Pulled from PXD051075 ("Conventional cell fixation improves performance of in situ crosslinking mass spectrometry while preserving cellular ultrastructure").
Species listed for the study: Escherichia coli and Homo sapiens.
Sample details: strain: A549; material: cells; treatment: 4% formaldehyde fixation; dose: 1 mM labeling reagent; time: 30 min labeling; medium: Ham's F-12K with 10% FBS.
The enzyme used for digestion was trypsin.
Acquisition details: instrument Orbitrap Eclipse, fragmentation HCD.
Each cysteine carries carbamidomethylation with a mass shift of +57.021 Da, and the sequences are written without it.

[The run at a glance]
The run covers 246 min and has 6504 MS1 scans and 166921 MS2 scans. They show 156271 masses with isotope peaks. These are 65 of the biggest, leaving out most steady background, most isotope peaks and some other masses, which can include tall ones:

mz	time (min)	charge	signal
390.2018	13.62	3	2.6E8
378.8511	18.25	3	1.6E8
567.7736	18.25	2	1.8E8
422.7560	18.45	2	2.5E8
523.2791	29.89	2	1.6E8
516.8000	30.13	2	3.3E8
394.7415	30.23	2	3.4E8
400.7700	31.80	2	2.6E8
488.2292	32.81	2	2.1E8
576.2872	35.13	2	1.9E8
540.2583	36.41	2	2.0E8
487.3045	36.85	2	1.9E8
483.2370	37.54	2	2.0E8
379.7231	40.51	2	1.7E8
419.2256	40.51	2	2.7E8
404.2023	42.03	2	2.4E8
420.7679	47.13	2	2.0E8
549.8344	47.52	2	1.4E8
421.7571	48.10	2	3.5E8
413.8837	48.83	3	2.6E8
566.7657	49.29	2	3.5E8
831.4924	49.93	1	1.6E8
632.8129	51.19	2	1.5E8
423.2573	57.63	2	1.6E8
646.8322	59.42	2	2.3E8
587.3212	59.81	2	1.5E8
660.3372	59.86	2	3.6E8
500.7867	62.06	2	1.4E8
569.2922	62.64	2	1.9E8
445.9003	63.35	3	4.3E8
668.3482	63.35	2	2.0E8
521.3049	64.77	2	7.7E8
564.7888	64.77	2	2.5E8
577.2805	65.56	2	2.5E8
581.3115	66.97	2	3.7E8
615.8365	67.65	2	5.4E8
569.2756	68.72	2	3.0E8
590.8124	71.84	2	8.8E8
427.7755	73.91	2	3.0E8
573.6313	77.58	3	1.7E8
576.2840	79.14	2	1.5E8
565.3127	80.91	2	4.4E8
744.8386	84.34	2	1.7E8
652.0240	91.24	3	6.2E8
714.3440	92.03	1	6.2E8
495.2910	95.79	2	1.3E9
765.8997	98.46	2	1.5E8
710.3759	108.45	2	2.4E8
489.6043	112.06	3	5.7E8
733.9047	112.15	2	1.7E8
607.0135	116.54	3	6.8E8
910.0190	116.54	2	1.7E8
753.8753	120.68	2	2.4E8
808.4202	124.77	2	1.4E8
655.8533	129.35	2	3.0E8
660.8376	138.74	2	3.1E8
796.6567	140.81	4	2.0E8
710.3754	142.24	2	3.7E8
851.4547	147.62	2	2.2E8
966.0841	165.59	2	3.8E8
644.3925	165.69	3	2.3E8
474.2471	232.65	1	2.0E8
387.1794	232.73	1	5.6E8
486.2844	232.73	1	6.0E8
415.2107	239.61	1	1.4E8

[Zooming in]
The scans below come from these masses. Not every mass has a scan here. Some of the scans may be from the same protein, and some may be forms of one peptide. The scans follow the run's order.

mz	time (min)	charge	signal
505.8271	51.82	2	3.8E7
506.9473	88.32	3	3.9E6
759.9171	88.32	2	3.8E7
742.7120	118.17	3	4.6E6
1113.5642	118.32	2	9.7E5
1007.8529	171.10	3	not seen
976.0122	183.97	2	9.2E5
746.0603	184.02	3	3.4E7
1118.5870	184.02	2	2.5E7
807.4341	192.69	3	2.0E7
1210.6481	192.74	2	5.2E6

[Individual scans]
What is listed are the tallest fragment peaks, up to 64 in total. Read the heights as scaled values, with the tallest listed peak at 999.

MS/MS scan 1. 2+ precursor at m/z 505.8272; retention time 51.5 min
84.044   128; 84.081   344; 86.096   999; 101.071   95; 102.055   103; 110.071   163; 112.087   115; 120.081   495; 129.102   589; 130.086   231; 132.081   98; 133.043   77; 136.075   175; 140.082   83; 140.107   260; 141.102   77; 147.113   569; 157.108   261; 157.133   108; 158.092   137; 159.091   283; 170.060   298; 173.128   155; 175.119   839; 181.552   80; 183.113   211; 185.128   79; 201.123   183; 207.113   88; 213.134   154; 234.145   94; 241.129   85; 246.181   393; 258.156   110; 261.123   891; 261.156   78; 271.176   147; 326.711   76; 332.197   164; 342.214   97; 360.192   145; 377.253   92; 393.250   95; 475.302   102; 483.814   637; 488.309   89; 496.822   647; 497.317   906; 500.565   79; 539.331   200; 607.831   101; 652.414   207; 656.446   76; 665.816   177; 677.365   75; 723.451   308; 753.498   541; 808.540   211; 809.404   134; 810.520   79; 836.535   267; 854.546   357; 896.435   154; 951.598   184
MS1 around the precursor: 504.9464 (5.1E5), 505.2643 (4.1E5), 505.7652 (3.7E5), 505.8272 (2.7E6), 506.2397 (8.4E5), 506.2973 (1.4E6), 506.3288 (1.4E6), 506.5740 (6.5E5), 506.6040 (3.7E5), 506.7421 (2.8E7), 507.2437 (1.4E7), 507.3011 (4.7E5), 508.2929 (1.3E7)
Labelled peaks: 86.10 Imm-L/I, 112.09 Imm-R-NH3, 157.11 y1-H2O, 158.09 y1-NH3, 175.12 y1, 241.13 b2-NH3, 258.16 b2, 271.18 y2-NH3, 326.71 b6^2+, 342.21 y3-NH3, 377.25 y7^2+, 496.82 parent-H2O^2+, 497.32 parent-NH3^2+, 539.33 b5, 652.41 b6, 656.45 y6, 723.45 b7, 753.50 y7, 808.54 a8, 836.54 b8, 854.55 y8
Peptide matches:
#1 RTPALIALR	very strong, 99%
From: Aldo-keto reductase family 1 member C2 (AKR1C2, P52895) (or a close relative)

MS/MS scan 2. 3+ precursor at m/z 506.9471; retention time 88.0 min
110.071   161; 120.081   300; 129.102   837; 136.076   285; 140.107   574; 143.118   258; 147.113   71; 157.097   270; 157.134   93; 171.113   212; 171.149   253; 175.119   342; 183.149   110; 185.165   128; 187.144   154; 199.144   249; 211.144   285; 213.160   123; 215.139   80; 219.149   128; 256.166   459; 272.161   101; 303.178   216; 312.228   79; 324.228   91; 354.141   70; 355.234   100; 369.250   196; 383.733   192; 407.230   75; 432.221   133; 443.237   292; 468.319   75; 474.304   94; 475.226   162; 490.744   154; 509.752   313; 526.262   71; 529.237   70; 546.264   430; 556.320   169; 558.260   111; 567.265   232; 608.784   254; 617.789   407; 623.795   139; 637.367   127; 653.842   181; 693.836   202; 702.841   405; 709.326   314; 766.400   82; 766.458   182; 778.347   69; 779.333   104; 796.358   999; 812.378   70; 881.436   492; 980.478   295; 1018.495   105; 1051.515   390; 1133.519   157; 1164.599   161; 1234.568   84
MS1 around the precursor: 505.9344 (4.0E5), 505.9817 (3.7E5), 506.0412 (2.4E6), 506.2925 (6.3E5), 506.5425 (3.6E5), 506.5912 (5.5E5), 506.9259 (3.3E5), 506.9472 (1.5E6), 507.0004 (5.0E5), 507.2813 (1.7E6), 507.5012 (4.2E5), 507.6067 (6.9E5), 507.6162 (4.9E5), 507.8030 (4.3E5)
Labelled peaks: 129.10 a2, 136.08 Imm-Y, 157.10 b2, 171.15 int VV-CO, 175.12 y1, 185.17 int VL-CO, 199.14 int VV, 213.16 int VL, 256.17 b3, 272.16 int K[+56.0262]S, 303.18 y2, 312.23 int VVL, 355.23 b4, 369.25 int LAK[+56.0262], 432.22 y3, 468.32 b5, 490.74 y7^2+, 526.26 y8^2+, 529.24 y4-NH3, 546.26 y4, 709.33 y5, 778.35 y6-H2O, 779.33 y6-NH3, 796.36 y6, 980.48 y7, 1051.52 y8, 1164.60 y9
Peptide matches:
#1 GVVVLAK[+56.0262]SYNEQR	strong, 90%
From: Aldo-keto reductase family 1 member C2 (AKR1C2, P52895) (or a close relative)

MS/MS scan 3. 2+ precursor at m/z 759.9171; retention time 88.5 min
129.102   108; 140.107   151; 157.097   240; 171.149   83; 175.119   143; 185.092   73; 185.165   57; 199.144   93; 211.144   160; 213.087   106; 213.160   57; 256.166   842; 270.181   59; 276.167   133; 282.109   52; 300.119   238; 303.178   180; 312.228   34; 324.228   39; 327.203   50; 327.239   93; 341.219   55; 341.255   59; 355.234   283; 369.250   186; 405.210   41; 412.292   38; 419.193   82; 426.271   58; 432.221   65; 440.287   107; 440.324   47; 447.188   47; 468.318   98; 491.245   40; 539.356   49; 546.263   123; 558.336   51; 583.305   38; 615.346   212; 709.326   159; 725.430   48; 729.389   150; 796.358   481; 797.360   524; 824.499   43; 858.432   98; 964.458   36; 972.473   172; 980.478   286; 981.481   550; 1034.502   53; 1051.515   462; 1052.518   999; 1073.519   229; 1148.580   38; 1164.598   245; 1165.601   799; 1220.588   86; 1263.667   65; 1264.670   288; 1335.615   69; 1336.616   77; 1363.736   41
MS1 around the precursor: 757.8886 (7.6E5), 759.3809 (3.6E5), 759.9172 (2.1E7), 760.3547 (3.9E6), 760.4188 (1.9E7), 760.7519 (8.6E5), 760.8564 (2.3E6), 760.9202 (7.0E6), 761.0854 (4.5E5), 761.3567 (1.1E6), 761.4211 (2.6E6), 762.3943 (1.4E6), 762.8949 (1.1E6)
The same neutral mass as scan 2, in a different charge state and at about the same time. The peaks in common include scan 2's y2, y3, y4, y5, y6, y7, y8 and y9.
Labelled peaks: 129.10 a2, 157.10 b2, 175.12 y1, 256.17 b3, 303.18 y2, 312.23 int VVL, 327.24 a4, 355.23 b4, 369.25 int LAK[+56.0262], 432.22 y3, 440.32 a5, 468.32 b5, 539.36 b6, 546.26 y4, 709.33 y5, 796.36 y6, 980.48 y7, 1051.52 y8, 1164.60 y9, 1263.67 y10
Peptide matches:
#1 GVVVLAK[+56.0262]SYNEQR	strong, 90%
From: Aldo-keto reductase family 1 member C2 (AKR1C2, P52895) (or a close relative)

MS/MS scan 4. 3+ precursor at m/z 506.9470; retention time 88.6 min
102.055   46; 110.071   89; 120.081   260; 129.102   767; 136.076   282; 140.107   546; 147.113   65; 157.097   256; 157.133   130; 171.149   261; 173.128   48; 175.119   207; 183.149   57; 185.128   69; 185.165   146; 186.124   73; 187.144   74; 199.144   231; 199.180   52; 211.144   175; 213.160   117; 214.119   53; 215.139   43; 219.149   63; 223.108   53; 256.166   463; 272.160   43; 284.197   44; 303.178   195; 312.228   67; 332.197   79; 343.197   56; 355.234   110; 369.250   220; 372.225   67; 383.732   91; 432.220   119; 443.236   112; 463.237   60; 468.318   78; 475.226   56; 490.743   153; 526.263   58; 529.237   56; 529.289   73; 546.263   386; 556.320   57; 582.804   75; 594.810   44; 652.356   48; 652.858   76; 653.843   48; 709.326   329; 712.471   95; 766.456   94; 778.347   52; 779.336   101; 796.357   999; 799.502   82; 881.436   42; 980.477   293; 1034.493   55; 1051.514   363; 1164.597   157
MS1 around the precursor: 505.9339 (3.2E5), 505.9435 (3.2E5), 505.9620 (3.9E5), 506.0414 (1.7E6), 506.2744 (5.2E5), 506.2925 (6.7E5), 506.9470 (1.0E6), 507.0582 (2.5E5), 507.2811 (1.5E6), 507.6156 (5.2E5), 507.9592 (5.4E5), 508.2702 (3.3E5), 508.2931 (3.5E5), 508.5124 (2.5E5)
The same precursor as scan 2. Recurring here: that scan's y4, y5, y6, y7, y7^2+, y8, y8^2+ and y9.
Labelled peaks: 102.06 Imm-E, 129.10 a2, 136.08 Imm-Y, 157.10 b2, 157.13 int LA-CO, 171.15 int VV-CO, 175.12 y1, 185.13 int LA, 185.17 int VL-CO, 199.14 int VV, 213.16 int VL, 256.17 b3, 272.16 int K[+56.0262]S, 284.20 int VLA, 303.18 y2, 312.23 int VVL, 343.20 int AK[+56.0262]S, 355.23 b4, 369.25 int LAK[+56.0262], 432.22 y3, 468.32 b5, 490.74 y7^2+, 526.26 y8^2+, 529.24 y4-NH3, 546.26 y4, 582.80 y9^2+, 709.33 y5, 778.35 y6-H2O, 779.34 y6-NH3, 796.36 y6, 980.48 y7, 1034.49 y8-NH3, 1051.51 y8, 1164.60 y9
Peptide matches:
#1 GVVVLAK[+56.0262]SYNEQR	strong, 90%
From: Aldo-keto reductase family 1 member C2 (AKR1C2, P52895) (or a close relative)

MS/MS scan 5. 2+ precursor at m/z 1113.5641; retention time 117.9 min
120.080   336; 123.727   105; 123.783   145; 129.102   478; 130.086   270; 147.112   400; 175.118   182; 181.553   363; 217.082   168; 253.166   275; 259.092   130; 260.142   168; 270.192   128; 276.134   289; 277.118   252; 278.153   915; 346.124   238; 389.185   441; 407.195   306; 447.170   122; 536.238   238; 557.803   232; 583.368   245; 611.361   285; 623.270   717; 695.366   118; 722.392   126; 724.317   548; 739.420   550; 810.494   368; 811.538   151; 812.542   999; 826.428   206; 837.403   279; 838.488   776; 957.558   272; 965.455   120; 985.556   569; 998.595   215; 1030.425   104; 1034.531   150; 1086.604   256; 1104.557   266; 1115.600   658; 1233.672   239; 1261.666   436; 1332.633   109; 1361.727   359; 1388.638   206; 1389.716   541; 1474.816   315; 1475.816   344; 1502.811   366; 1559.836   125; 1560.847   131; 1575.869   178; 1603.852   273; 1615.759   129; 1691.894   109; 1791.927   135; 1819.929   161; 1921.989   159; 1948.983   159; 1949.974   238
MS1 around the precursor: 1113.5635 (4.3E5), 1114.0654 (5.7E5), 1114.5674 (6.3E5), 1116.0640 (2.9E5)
Labelled peaks: 120.08 Imm-F, 129.10 y1-H2O, 130.09 y1-NH3, 147.11 y1, 217.08 int SE, 253.17 b2-NH3, 259.09 int EE, 260.14 y2-H2O, 270.19 b2, 276.13 int FQ, 277.12 int FE, 278.15 y2, 346.12 int SEE, 389.19 y3-H2O, 407.20 y3, 447.17 int TSEE, 536.24 y4, 557.80 b9^2+, 583.37 a5, 611.36 b5, 623.27 y5, 695.37 b11^2+, 722.39 b6-NH3, 724.32 y6, 739.42 b6, 810.49 a7, 837.40 y7, 838.49 b7, 957.56 a8, 965.46 y8, 985.56 b8, 1104.56 parent-H2O^2+, 1233.67 a10, 1261.67 b10, 1361.73 a11, 1388.64 y11, 1389.72 b11, 1474.82 a12, 1475.82 a12 13C, 1502.81 b12, 1575.87 a13, 1603.85 b13, 1615.76 y13, 1791.93 a15, 1819.93 b15, 1948.98 b16, 1949.97 b16 13C
Peptide matches:
#1 IRQNVQVFEFQLTSEEMK	very strong, 99%
From: Aldo-keto reductase family 1 member C2 (AKR1C2, P52895) (or a close relative)

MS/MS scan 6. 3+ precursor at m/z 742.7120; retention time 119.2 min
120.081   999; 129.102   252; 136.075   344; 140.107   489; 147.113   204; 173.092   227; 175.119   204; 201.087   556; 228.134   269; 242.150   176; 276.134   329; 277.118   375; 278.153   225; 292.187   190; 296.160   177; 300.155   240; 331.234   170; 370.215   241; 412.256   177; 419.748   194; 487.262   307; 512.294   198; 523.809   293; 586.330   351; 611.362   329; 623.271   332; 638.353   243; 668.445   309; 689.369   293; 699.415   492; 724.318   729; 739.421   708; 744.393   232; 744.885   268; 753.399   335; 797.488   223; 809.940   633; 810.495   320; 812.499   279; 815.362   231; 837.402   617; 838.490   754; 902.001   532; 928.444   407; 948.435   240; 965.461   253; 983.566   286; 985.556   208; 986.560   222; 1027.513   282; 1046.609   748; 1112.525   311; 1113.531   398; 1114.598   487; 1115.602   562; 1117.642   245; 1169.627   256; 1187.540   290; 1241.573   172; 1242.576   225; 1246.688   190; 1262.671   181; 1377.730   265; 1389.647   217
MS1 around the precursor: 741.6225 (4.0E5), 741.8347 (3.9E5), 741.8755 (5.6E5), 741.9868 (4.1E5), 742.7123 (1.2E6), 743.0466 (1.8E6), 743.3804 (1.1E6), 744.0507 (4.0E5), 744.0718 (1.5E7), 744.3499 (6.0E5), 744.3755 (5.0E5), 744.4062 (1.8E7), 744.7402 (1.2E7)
The same neutral mass as scan 5, in a different charge state. Recurring here: that scan's b7, b8, y1, y2, y5, y6, y7 and y8.
Labelled peaks: 120.08 Imm-F, 129.10 y1-H2O, 147.11 y1, 278.15 y2, 370.22 b6^2+, 419.75 b7^2+, 512.29 b4, 611.36 b5, 623.27 y5, 724.32 y6, 739.42 b6, 810.50 a7, 837.40 y7, 838.49 b7, 948.44 y8-NH3, 965.46 y8, 985.56 b8, 986.56 b8 13C, 1112.53 y9, 1113.53 y9 13C, 1114.60 b9, 1115.60 b9 13C, 1241.57 y10, 1242.58 y10 13C
Peptide matches:
#1 IRQNVQVFEFQLTSEEMK	very strong, 99%
From: Aldo-keto reductase family 1 member C2 (AKR1C2, P52895) (or a close relative)

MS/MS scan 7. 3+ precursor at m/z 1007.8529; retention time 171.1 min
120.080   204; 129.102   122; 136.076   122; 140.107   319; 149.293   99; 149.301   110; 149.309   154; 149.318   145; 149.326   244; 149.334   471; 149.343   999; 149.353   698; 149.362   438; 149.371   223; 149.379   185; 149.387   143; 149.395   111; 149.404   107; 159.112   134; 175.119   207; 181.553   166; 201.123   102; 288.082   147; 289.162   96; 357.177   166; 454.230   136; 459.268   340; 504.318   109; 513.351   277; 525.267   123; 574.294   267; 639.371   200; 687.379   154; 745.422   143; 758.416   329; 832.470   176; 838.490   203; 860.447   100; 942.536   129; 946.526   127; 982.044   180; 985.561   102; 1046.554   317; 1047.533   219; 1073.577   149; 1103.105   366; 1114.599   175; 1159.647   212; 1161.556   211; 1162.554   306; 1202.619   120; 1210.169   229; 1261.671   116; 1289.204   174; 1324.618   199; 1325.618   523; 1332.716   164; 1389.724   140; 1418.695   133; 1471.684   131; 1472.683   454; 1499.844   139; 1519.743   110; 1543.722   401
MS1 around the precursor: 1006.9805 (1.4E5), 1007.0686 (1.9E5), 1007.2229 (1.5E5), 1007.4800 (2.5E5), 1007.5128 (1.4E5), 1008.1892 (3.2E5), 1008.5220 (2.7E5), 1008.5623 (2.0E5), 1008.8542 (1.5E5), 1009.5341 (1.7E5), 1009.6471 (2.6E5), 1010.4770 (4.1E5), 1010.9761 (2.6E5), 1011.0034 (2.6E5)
Relative to scan 6, this peptide measures about 795.42 Da heavier. The peaks in common include scan 6's b7, b8 and b9. Moved by the same mass: scan 6's y1 to 942.54 (y8 here), y2 to 1073.58 (y9 here), y5 to 1418.70 (y12 here), y6 to 1519.74 (y13 here).
Labelled peaks: 120.08 Imm-F, 175.12 y1, 289.16 y2, 357.18 int AIDG, 459.27 y4, 574.29 y5, 687.38 y6, 758.42 y7, 838.49 b7, 942.54 y8, 985.56 b8, 1073.58 y9, 1114.60 b9, 1202.62 y10, 1261.67 b10, 1389.72 b11, 1418.70 y12, 1519.74 y13
Peptide matches:
#1 IRQNVQVFEFQLTSEEMK[+56.0262]AIDGLNR	strong, 90%
From: Aldo-keto reductase family 1 member C2 (AKR1C2, P52895) (or a close relative)

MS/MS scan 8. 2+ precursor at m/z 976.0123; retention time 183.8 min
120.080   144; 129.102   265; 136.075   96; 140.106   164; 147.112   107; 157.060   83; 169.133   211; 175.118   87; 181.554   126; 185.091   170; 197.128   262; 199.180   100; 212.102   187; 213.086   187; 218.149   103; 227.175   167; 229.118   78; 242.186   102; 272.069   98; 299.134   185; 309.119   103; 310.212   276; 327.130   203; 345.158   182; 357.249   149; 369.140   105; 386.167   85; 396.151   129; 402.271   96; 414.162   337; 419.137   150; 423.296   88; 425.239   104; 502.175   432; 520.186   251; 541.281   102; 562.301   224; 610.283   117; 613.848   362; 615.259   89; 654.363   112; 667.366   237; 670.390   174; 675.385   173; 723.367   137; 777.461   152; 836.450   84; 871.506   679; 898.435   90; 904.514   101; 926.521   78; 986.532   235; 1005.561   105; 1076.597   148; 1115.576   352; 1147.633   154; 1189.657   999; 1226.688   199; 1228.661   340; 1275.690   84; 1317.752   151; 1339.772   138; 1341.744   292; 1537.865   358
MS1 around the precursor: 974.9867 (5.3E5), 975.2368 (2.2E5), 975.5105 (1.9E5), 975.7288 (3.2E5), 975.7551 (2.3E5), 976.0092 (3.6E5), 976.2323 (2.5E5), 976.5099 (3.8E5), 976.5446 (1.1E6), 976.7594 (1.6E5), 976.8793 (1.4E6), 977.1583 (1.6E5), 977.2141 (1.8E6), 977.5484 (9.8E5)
Labelled peaks: 129.10 y1-H2O, 147.11 y1, 185.09 a2, 213.09 b2, 218.15 y2, 299.13 a3, 309.12 b3-H2O, 310.21 int PVL, 327.13 b3, 345.16 int LCA, 386.17 a4, 396.15 b4-H2O, 402.27 y4, 414.16 b4, 423.30 int PVLL, 425.24 int DPVL, 541.28 int PVLCA, 562.30 y5, 610.28 b6, 654.36 int PVLCAL, 667.37 int PVLLED, 675.39 y6, 723.37 b7, 836.45 b8, 871.51 y8, 986.53 y9, 1115.58 y10, 1228.66 y11, 1341.74 y12, 1537.87 y14
Peptide matches:
#1 DPNSPVLLEDPVLCALAK	very strong, 99%
From: Aldo-keto reductase family 1 member C2 (AKR1C2, P52895) (or a close relative)

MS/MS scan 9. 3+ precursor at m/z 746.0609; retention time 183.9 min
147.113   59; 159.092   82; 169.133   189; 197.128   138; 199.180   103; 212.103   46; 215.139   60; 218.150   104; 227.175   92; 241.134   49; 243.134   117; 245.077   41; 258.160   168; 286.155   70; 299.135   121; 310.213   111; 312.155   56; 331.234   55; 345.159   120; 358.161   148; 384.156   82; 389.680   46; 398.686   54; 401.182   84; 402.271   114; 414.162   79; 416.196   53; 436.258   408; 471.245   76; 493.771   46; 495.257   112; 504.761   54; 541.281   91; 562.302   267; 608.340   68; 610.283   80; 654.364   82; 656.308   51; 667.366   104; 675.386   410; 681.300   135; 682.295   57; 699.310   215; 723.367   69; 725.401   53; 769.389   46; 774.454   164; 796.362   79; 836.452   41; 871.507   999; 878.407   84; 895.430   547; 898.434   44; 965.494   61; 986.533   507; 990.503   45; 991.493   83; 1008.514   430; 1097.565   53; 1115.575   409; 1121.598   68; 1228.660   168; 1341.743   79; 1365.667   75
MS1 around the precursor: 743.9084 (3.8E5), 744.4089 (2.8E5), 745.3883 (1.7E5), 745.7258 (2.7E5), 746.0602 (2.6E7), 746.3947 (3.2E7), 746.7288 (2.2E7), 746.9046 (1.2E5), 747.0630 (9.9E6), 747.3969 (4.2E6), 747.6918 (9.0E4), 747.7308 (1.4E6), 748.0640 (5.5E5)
Relative to scan 8, this peptide measures about 285.15 Da heavier. Recurring here: scan 8's y4, y5, y6, y8, y9, y10, y11 and y12. Moved by the same mass: that scan's b4 to 699.31 (b6 here), b6 to 895.43 (b8 here), b7 to 1008.51 (b9 here), b8 to 1121.60 (b10 here).
Labelled peaks: 147.11 y1, 159.09 Imm-W, 169.13 int PV-CO, 197.13 int PV, 199.18 int LL-CO, 212.10 int PN, 215.14 int LE-CO, 218.15 y2, 227.18 int LL, 243.13 int LE, 245.08 int ED, 258.16 a2, 286.16 b2, 299.14 int PNS, 310.21 int PVL, 312.16 int VDP, 331.23 y3, 345.16 int LCA, 358.16 int LED, 401.18 b3, 402.27 y4, 414.16 int DPNS, 416.20 int CALA, 436.26 y8^2+, 471.25 int LLED, 493.77 y9^2+, 495.26 int PNSPV, 541.28 int PVLCA, 562.30 y5, 608.34 int PNSPVL, 654.36 int PVLCAL, 667.37 int PVLLED, 675.39 y6, 681.30 b6-H2O, 699.31 b6, 774.45 y7, 796.36 b7, 871.51 y8, 878.41 b8-NH3, 895.43 b8, 986.53 y9, 990.50 b9-H2O, 991.49 b9-NH3, 1008.51 b9, 1097.57 y10-H2O, 1115.58 y10, 1121.60 b10, 1228.66 y11, 1341.74 y12, 1365.67 b12
Peptide matches:
#1 WVDPNSPVLLEDPVLCALAK	very strong, 99%
From: Aldo-keto reductase family 1 member C2 (AKR1C2, P52895) (or a close relative)

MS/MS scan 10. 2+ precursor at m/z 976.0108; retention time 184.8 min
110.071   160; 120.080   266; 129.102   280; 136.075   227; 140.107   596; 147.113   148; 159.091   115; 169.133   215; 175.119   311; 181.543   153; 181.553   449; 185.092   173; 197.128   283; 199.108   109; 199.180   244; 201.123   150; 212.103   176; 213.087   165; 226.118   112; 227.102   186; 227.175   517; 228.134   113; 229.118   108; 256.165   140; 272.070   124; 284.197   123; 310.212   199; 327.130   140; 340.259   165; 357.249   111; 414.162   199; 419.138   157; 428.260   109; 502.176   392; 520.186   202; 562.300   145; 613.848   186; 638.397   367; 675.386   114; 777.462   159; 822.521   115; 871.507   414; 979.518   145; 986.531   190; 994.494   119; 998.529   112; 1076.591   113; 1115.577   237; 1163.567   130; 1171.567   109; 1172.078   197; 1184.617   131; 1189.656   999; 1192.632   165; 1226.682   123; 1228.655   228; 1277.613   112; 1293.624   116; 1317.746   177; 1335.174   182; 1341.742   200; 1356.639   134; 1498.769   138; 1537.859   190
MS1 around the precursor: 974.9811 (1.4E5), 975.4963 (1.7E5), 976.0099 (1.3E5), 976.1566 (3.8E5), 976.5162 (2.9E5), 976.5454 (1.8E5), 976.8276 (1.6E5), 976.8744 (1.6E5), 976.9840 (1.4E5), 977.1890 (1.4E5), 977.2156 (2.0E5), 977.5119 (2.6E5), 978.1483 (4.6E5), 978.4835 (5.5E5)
The same precursor as scan 8. Shared peaks include scan 8's y5, y6, y8, y9, y10, y11, y12 and y14.
Labelled peaks: 129.10 y1-H2O, 147.11 y1, 185.09 a2, 201.12 y2-NH3, 213.09 b2, 256.17 int ALA, 310.21 int PVL, 327.13 b3, 414.16 b4, 562.30 y5, 675.39 y6, 871.51 y8, 986.53 y9, 1115.58 y10, 1228.66 y11, 1341.74 y12, 1537.86 y14
Peptide matches:
#1 DPNSPVLLEDPVLCALAK	very strong, 99%
From: Aldo-keto reductase family 1 member C2 (AKR1C2, P52895) (or a close relative)

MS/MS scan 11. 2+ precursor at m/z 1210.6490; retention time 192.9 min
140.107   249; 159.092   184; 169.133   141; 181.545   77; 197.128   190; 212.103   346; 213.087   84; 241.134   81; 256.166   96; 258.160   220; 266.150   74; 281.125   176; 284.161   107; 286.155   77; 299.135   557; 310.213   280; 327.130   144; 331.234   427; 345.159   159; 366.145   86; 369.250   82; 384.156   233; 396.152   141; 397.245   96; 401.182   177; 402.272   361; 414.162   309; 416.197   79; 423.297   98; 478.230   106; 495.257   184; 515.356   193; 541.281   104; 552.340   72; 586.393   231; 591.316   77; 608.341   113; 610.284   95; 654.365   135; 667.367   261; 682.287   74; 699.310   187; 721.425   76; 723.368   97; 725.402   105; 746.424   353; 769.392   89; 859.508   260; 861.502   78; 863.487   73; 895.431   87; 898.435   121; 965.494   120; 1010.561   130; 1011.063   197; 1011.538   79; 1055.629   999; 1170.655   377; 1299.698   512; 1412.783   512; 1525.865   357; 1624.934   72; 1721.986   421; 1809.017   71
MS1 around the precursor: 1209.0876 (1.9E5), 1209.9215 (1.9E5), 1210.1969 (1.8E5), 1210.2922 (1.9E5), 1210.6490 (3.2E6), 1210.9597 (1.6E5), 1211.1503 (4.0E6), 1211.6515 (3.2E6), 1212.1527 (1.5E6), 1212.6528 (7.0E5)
Compared with scan 9, the neutral mass is about 184.12 Da heavier. Recurring here: that scan's b2, b3, b6 and b8. Shifted by that mass: scan 9's y1 to 331.23 (y2 here), y2 to 402.27 (y3 here), y3 to 515.36 (y4 here), y4 to 586.39 (y5 here), y5 to 746.42 (y6 here).
Labelled peaks: 159.09 Imm-W, 169.13 int PV-CO, 197.13 int PV, 212.10 int PN, 213.09 int DP, 256.17 int AK[+56.0262], 258.16 a2, 266.15 int SPV-H2O, 281.13 int PNS-H2O, 284.16 int SPV, 286.16 b2, 299.14 int PNS, 310.21 int PVL, 327.13 int DPN, 331.23 y2, 345.16 int LCA, 369.25 int LAK[+56.0262], 397.25 int SPVL, 401.18 b3, 402.27 y3, 414.16 int DPNS, 416.20 int CALA, 423.30 int PVLL, 495.26 int PNSPV, 515.36 y4, 541.28 int PVLCA, 552.34 int PVLLE, 586.39 y5, 608.34 int PNSPVL, 654.37 int PVLCAL, 667.37 int PVLLED, 682.29 b6-NH3, 699.31 b6, 746.42 y6, 859.51 y7, 861.50 y15^2+, 895.43 b8, 1010.56 y18^2+, 1011.06 y18^2+ 13C, 1055.63 y9, 1170.66 y10, 1299.70 y11, 1412.78 y12, 1525.87 y13, 1624.93 y14, 1721.99 y15, 1809.02 y16
Peptide matches:
#1 WVDPNSPVLLEDPVLCALAK[+56.0262]K	strong, 85%
From: Aldo-keto reductase family 1 member C2 (AKR1C2, P52895) (or a close relative)

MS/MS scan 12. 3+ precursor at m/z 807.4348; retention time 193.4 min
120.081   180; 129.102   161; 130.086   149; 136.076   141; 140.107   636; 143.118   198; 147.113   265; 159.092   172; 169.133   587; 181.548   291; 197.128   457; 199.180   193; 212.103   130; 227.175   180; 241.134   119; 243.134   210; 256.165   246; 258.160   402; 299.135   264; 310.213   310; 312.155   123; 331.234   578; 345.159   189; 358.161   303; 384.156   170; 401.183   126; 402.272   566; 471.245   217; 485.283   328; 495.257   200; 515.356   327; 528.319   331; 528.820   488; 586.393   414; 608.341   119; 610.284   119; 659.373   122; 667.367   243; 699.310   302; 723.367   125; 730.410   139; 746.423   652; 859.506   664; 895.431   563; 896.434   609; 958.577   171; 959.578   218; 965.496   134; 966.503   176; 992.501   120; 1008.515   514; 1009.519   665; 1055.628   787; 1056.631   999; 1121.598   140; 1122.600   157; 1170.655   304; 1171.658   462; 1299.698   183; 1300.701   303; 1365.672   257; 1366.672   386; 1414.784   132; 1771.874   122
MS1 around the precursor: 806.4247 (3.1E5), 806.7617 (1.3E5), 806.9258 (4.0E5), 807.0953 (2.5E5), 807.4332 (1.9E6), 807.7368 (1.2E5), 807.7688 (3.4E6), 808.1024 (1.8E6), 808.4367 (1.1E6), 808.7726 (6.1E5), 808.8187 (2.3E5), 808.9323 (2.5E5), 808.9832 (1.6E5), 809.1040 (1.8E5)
The same neutral mass as scan 11, in a different charge state. Shared peaks include that scan's y3, y4, y5, y6, y7, y9, y10 and y11.
Labelled peaks: 129.10 y1-H2O, 130.09 y1-NH3, 147.11 y1, 159.09 Imm-W, 169.13 int PV-CO, 197.13 int PV, 199.18 int LL-CO, 212.10 int PN, 227.18 int LL, 243.13 int LE, 256.17 int AK[+56.0262], 258.16 a2, 299.14 int PNS, 310.21 int PVL, 312.16 int VDP, 331.23 y2, 345.16 int LCA, 358.16 int LED, 401.18 b3, 402.27 y3, 471.25 int LLED, 495.26 int PNSPV, 515.36 y4, 528.32 y9^2+, 586.39 y5, 608.34 int PNSPVL, 667.37 int PVLLED, 699.31 b6, 746.42 y6, 859.51 y7, 895.43 b8, 896.43 b8 13C, 958.58 y8, 1008.52 b9, 1055.63 y9, 1056.63 y9 13C, 1121.60 b10, 1122.60 b10 13C, 1170.66 y10, 1299.70 y11, 1365.67 b12, 1366.67 b12 13C
Peptide matches:
#1 WVDPNSPVLLEDPVLCALAK[+56.0262]K	strong, 90%
From: Aldo-keto reductase family 1 member C2 (AKR1C2, P52895) (or a close relative)

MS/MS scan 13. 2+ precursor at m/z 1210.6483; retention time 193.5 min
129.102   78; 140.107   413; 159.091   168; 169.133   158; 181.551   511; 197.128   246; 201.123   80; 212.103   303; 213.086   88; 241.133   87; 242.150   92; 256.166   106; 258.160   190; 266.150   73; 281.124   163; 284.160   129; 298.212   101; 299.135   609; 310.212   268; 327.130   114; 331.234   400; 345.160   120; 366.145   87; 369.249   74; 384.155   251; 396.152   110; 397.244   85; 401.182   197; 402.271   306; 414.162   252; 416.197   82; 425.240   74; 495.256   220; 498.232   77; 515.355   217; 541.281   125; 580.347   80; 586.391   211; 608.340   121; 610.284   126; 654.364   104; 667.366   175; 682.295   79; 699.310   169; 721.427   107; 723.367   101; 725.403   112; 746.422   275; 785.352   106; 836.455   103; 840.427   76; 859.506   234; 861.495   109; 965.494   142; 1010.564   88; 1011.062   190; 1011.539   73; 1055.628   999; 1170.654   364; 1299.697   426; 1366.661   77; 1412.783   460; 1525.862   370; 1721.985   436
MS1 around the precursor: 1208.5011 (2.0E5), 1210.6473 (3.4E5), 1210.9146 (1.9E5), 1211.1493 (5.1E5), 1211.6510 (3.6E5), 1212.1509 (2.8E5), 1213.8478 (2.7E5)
The same neutral mass as scan 12, in a different charge state and at about the same time. The peaks in common include scan 12's y3, y4, y5, y6, y7, y9, y10 and y11.
Labelled peaks: 129.10 y1-H2O, 159.09 Imm-W, 169.13 int PV-CO, 197.13 int PV, 212.10 int PN, 213.09 int DP, 256.17 int AK[+56.0262], 258.16 a2, 266.15 int SPV-H2O, 281.12 int PNS-H2O, 284.16 int SPV, 299.14 int PNS, 310.21 int PVL, 327.13 int DPN, 331.23 y2, 345.16 int LCA, 369.25 int LAK[+56.0262], 397.24 int SPVL, 401.18 b3, 402.27 y3, 414.16 int DPNS, 416.20 int CALA, 425.24 int DPVL, 495.26 int PNSPV, 498.23 b4, 515.36 y4, 541.28 int PVLCA, 586.39 y5, 608.34 int PNSPVL, 654.36 int PVLCAL, 667.37 int PVLLED, 699.31 b6, 746.42 y6, 859.51 y7, 861.50 y15^2+, 1010.56 y18^2+, 1011.06 y18^2+ 13C, 1055.63 y9, 1170.65 y10, 1299.70 y11, 1412.78 y12, 1525.86 y13, 1721.99 y15
Peptide matches:
#1 WVDPNSPVLLEDPVLCALAK[+56.0262]K	moderate, 80%
#2 WVDPNSPVLLEDPVLCALAKK[+56.0262]	very weak, 5%
Too few site-determining ions to place the modification firmly.
From: Aldo-keto reductase family 1 member C2 (AKR1C2, P52895) (or a close relative)

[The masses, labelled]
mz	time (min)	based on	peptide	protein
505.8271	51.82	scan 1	RTPALIALR	AKR1C2 (or a close relative)
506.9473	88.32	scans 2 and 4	GVVVLAK[+56.0262]SYNEQR	AKR1C2 (or a close relative)
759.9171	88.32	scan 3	GVVVLAK[+56.0262]SYNEQR	AKR1C2 (or a close relative)
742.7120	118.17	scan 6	IRQNVQVFEFQLTSEEMK	AKR1C2 (or a close relative)
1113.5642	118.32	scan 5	IRQNVQVFEFQLTSEEMK	AKR1C2 (or a close relative)
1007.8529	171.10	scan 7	IRQNVQVFEFQLTSEEMK[+56.0262]AIDGLNR	AKR1C2 (or a close relative)
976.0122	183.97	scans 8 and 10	DPNSPVLLEDPVLCALAK	AKR1C2 (or a close relative)
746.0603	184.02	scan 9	WVDPNSPVLLEDPVLCALAK	AKR1C2 (or a close relative)
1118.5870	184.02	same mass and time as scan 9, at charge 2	WVDPNSPVLLEDPVLCALAK	AKR1C2 (or a close relative)
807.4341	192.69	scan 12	WVDPNSPVLLEDPVLCALAK[+56.0262]K	AKR1C2 (or a close relative)
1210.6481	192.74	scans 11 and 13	WVDPNSPVLLEDPVLCALAK[+56.0262]K	AKR1C2 (or a close relative)

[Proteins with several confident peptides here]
- Scans 1, 2, 3, 4, 5, 6, 7, 8, 9, 10, 11, 12 and 13: 7 peptides of Aldo-keto reductase family 1 member C2 (AKR1C2, P52895). These scans cover residues 227-247, 250-258 and 264-301 of its 323 residues. Each could also come from a close relative.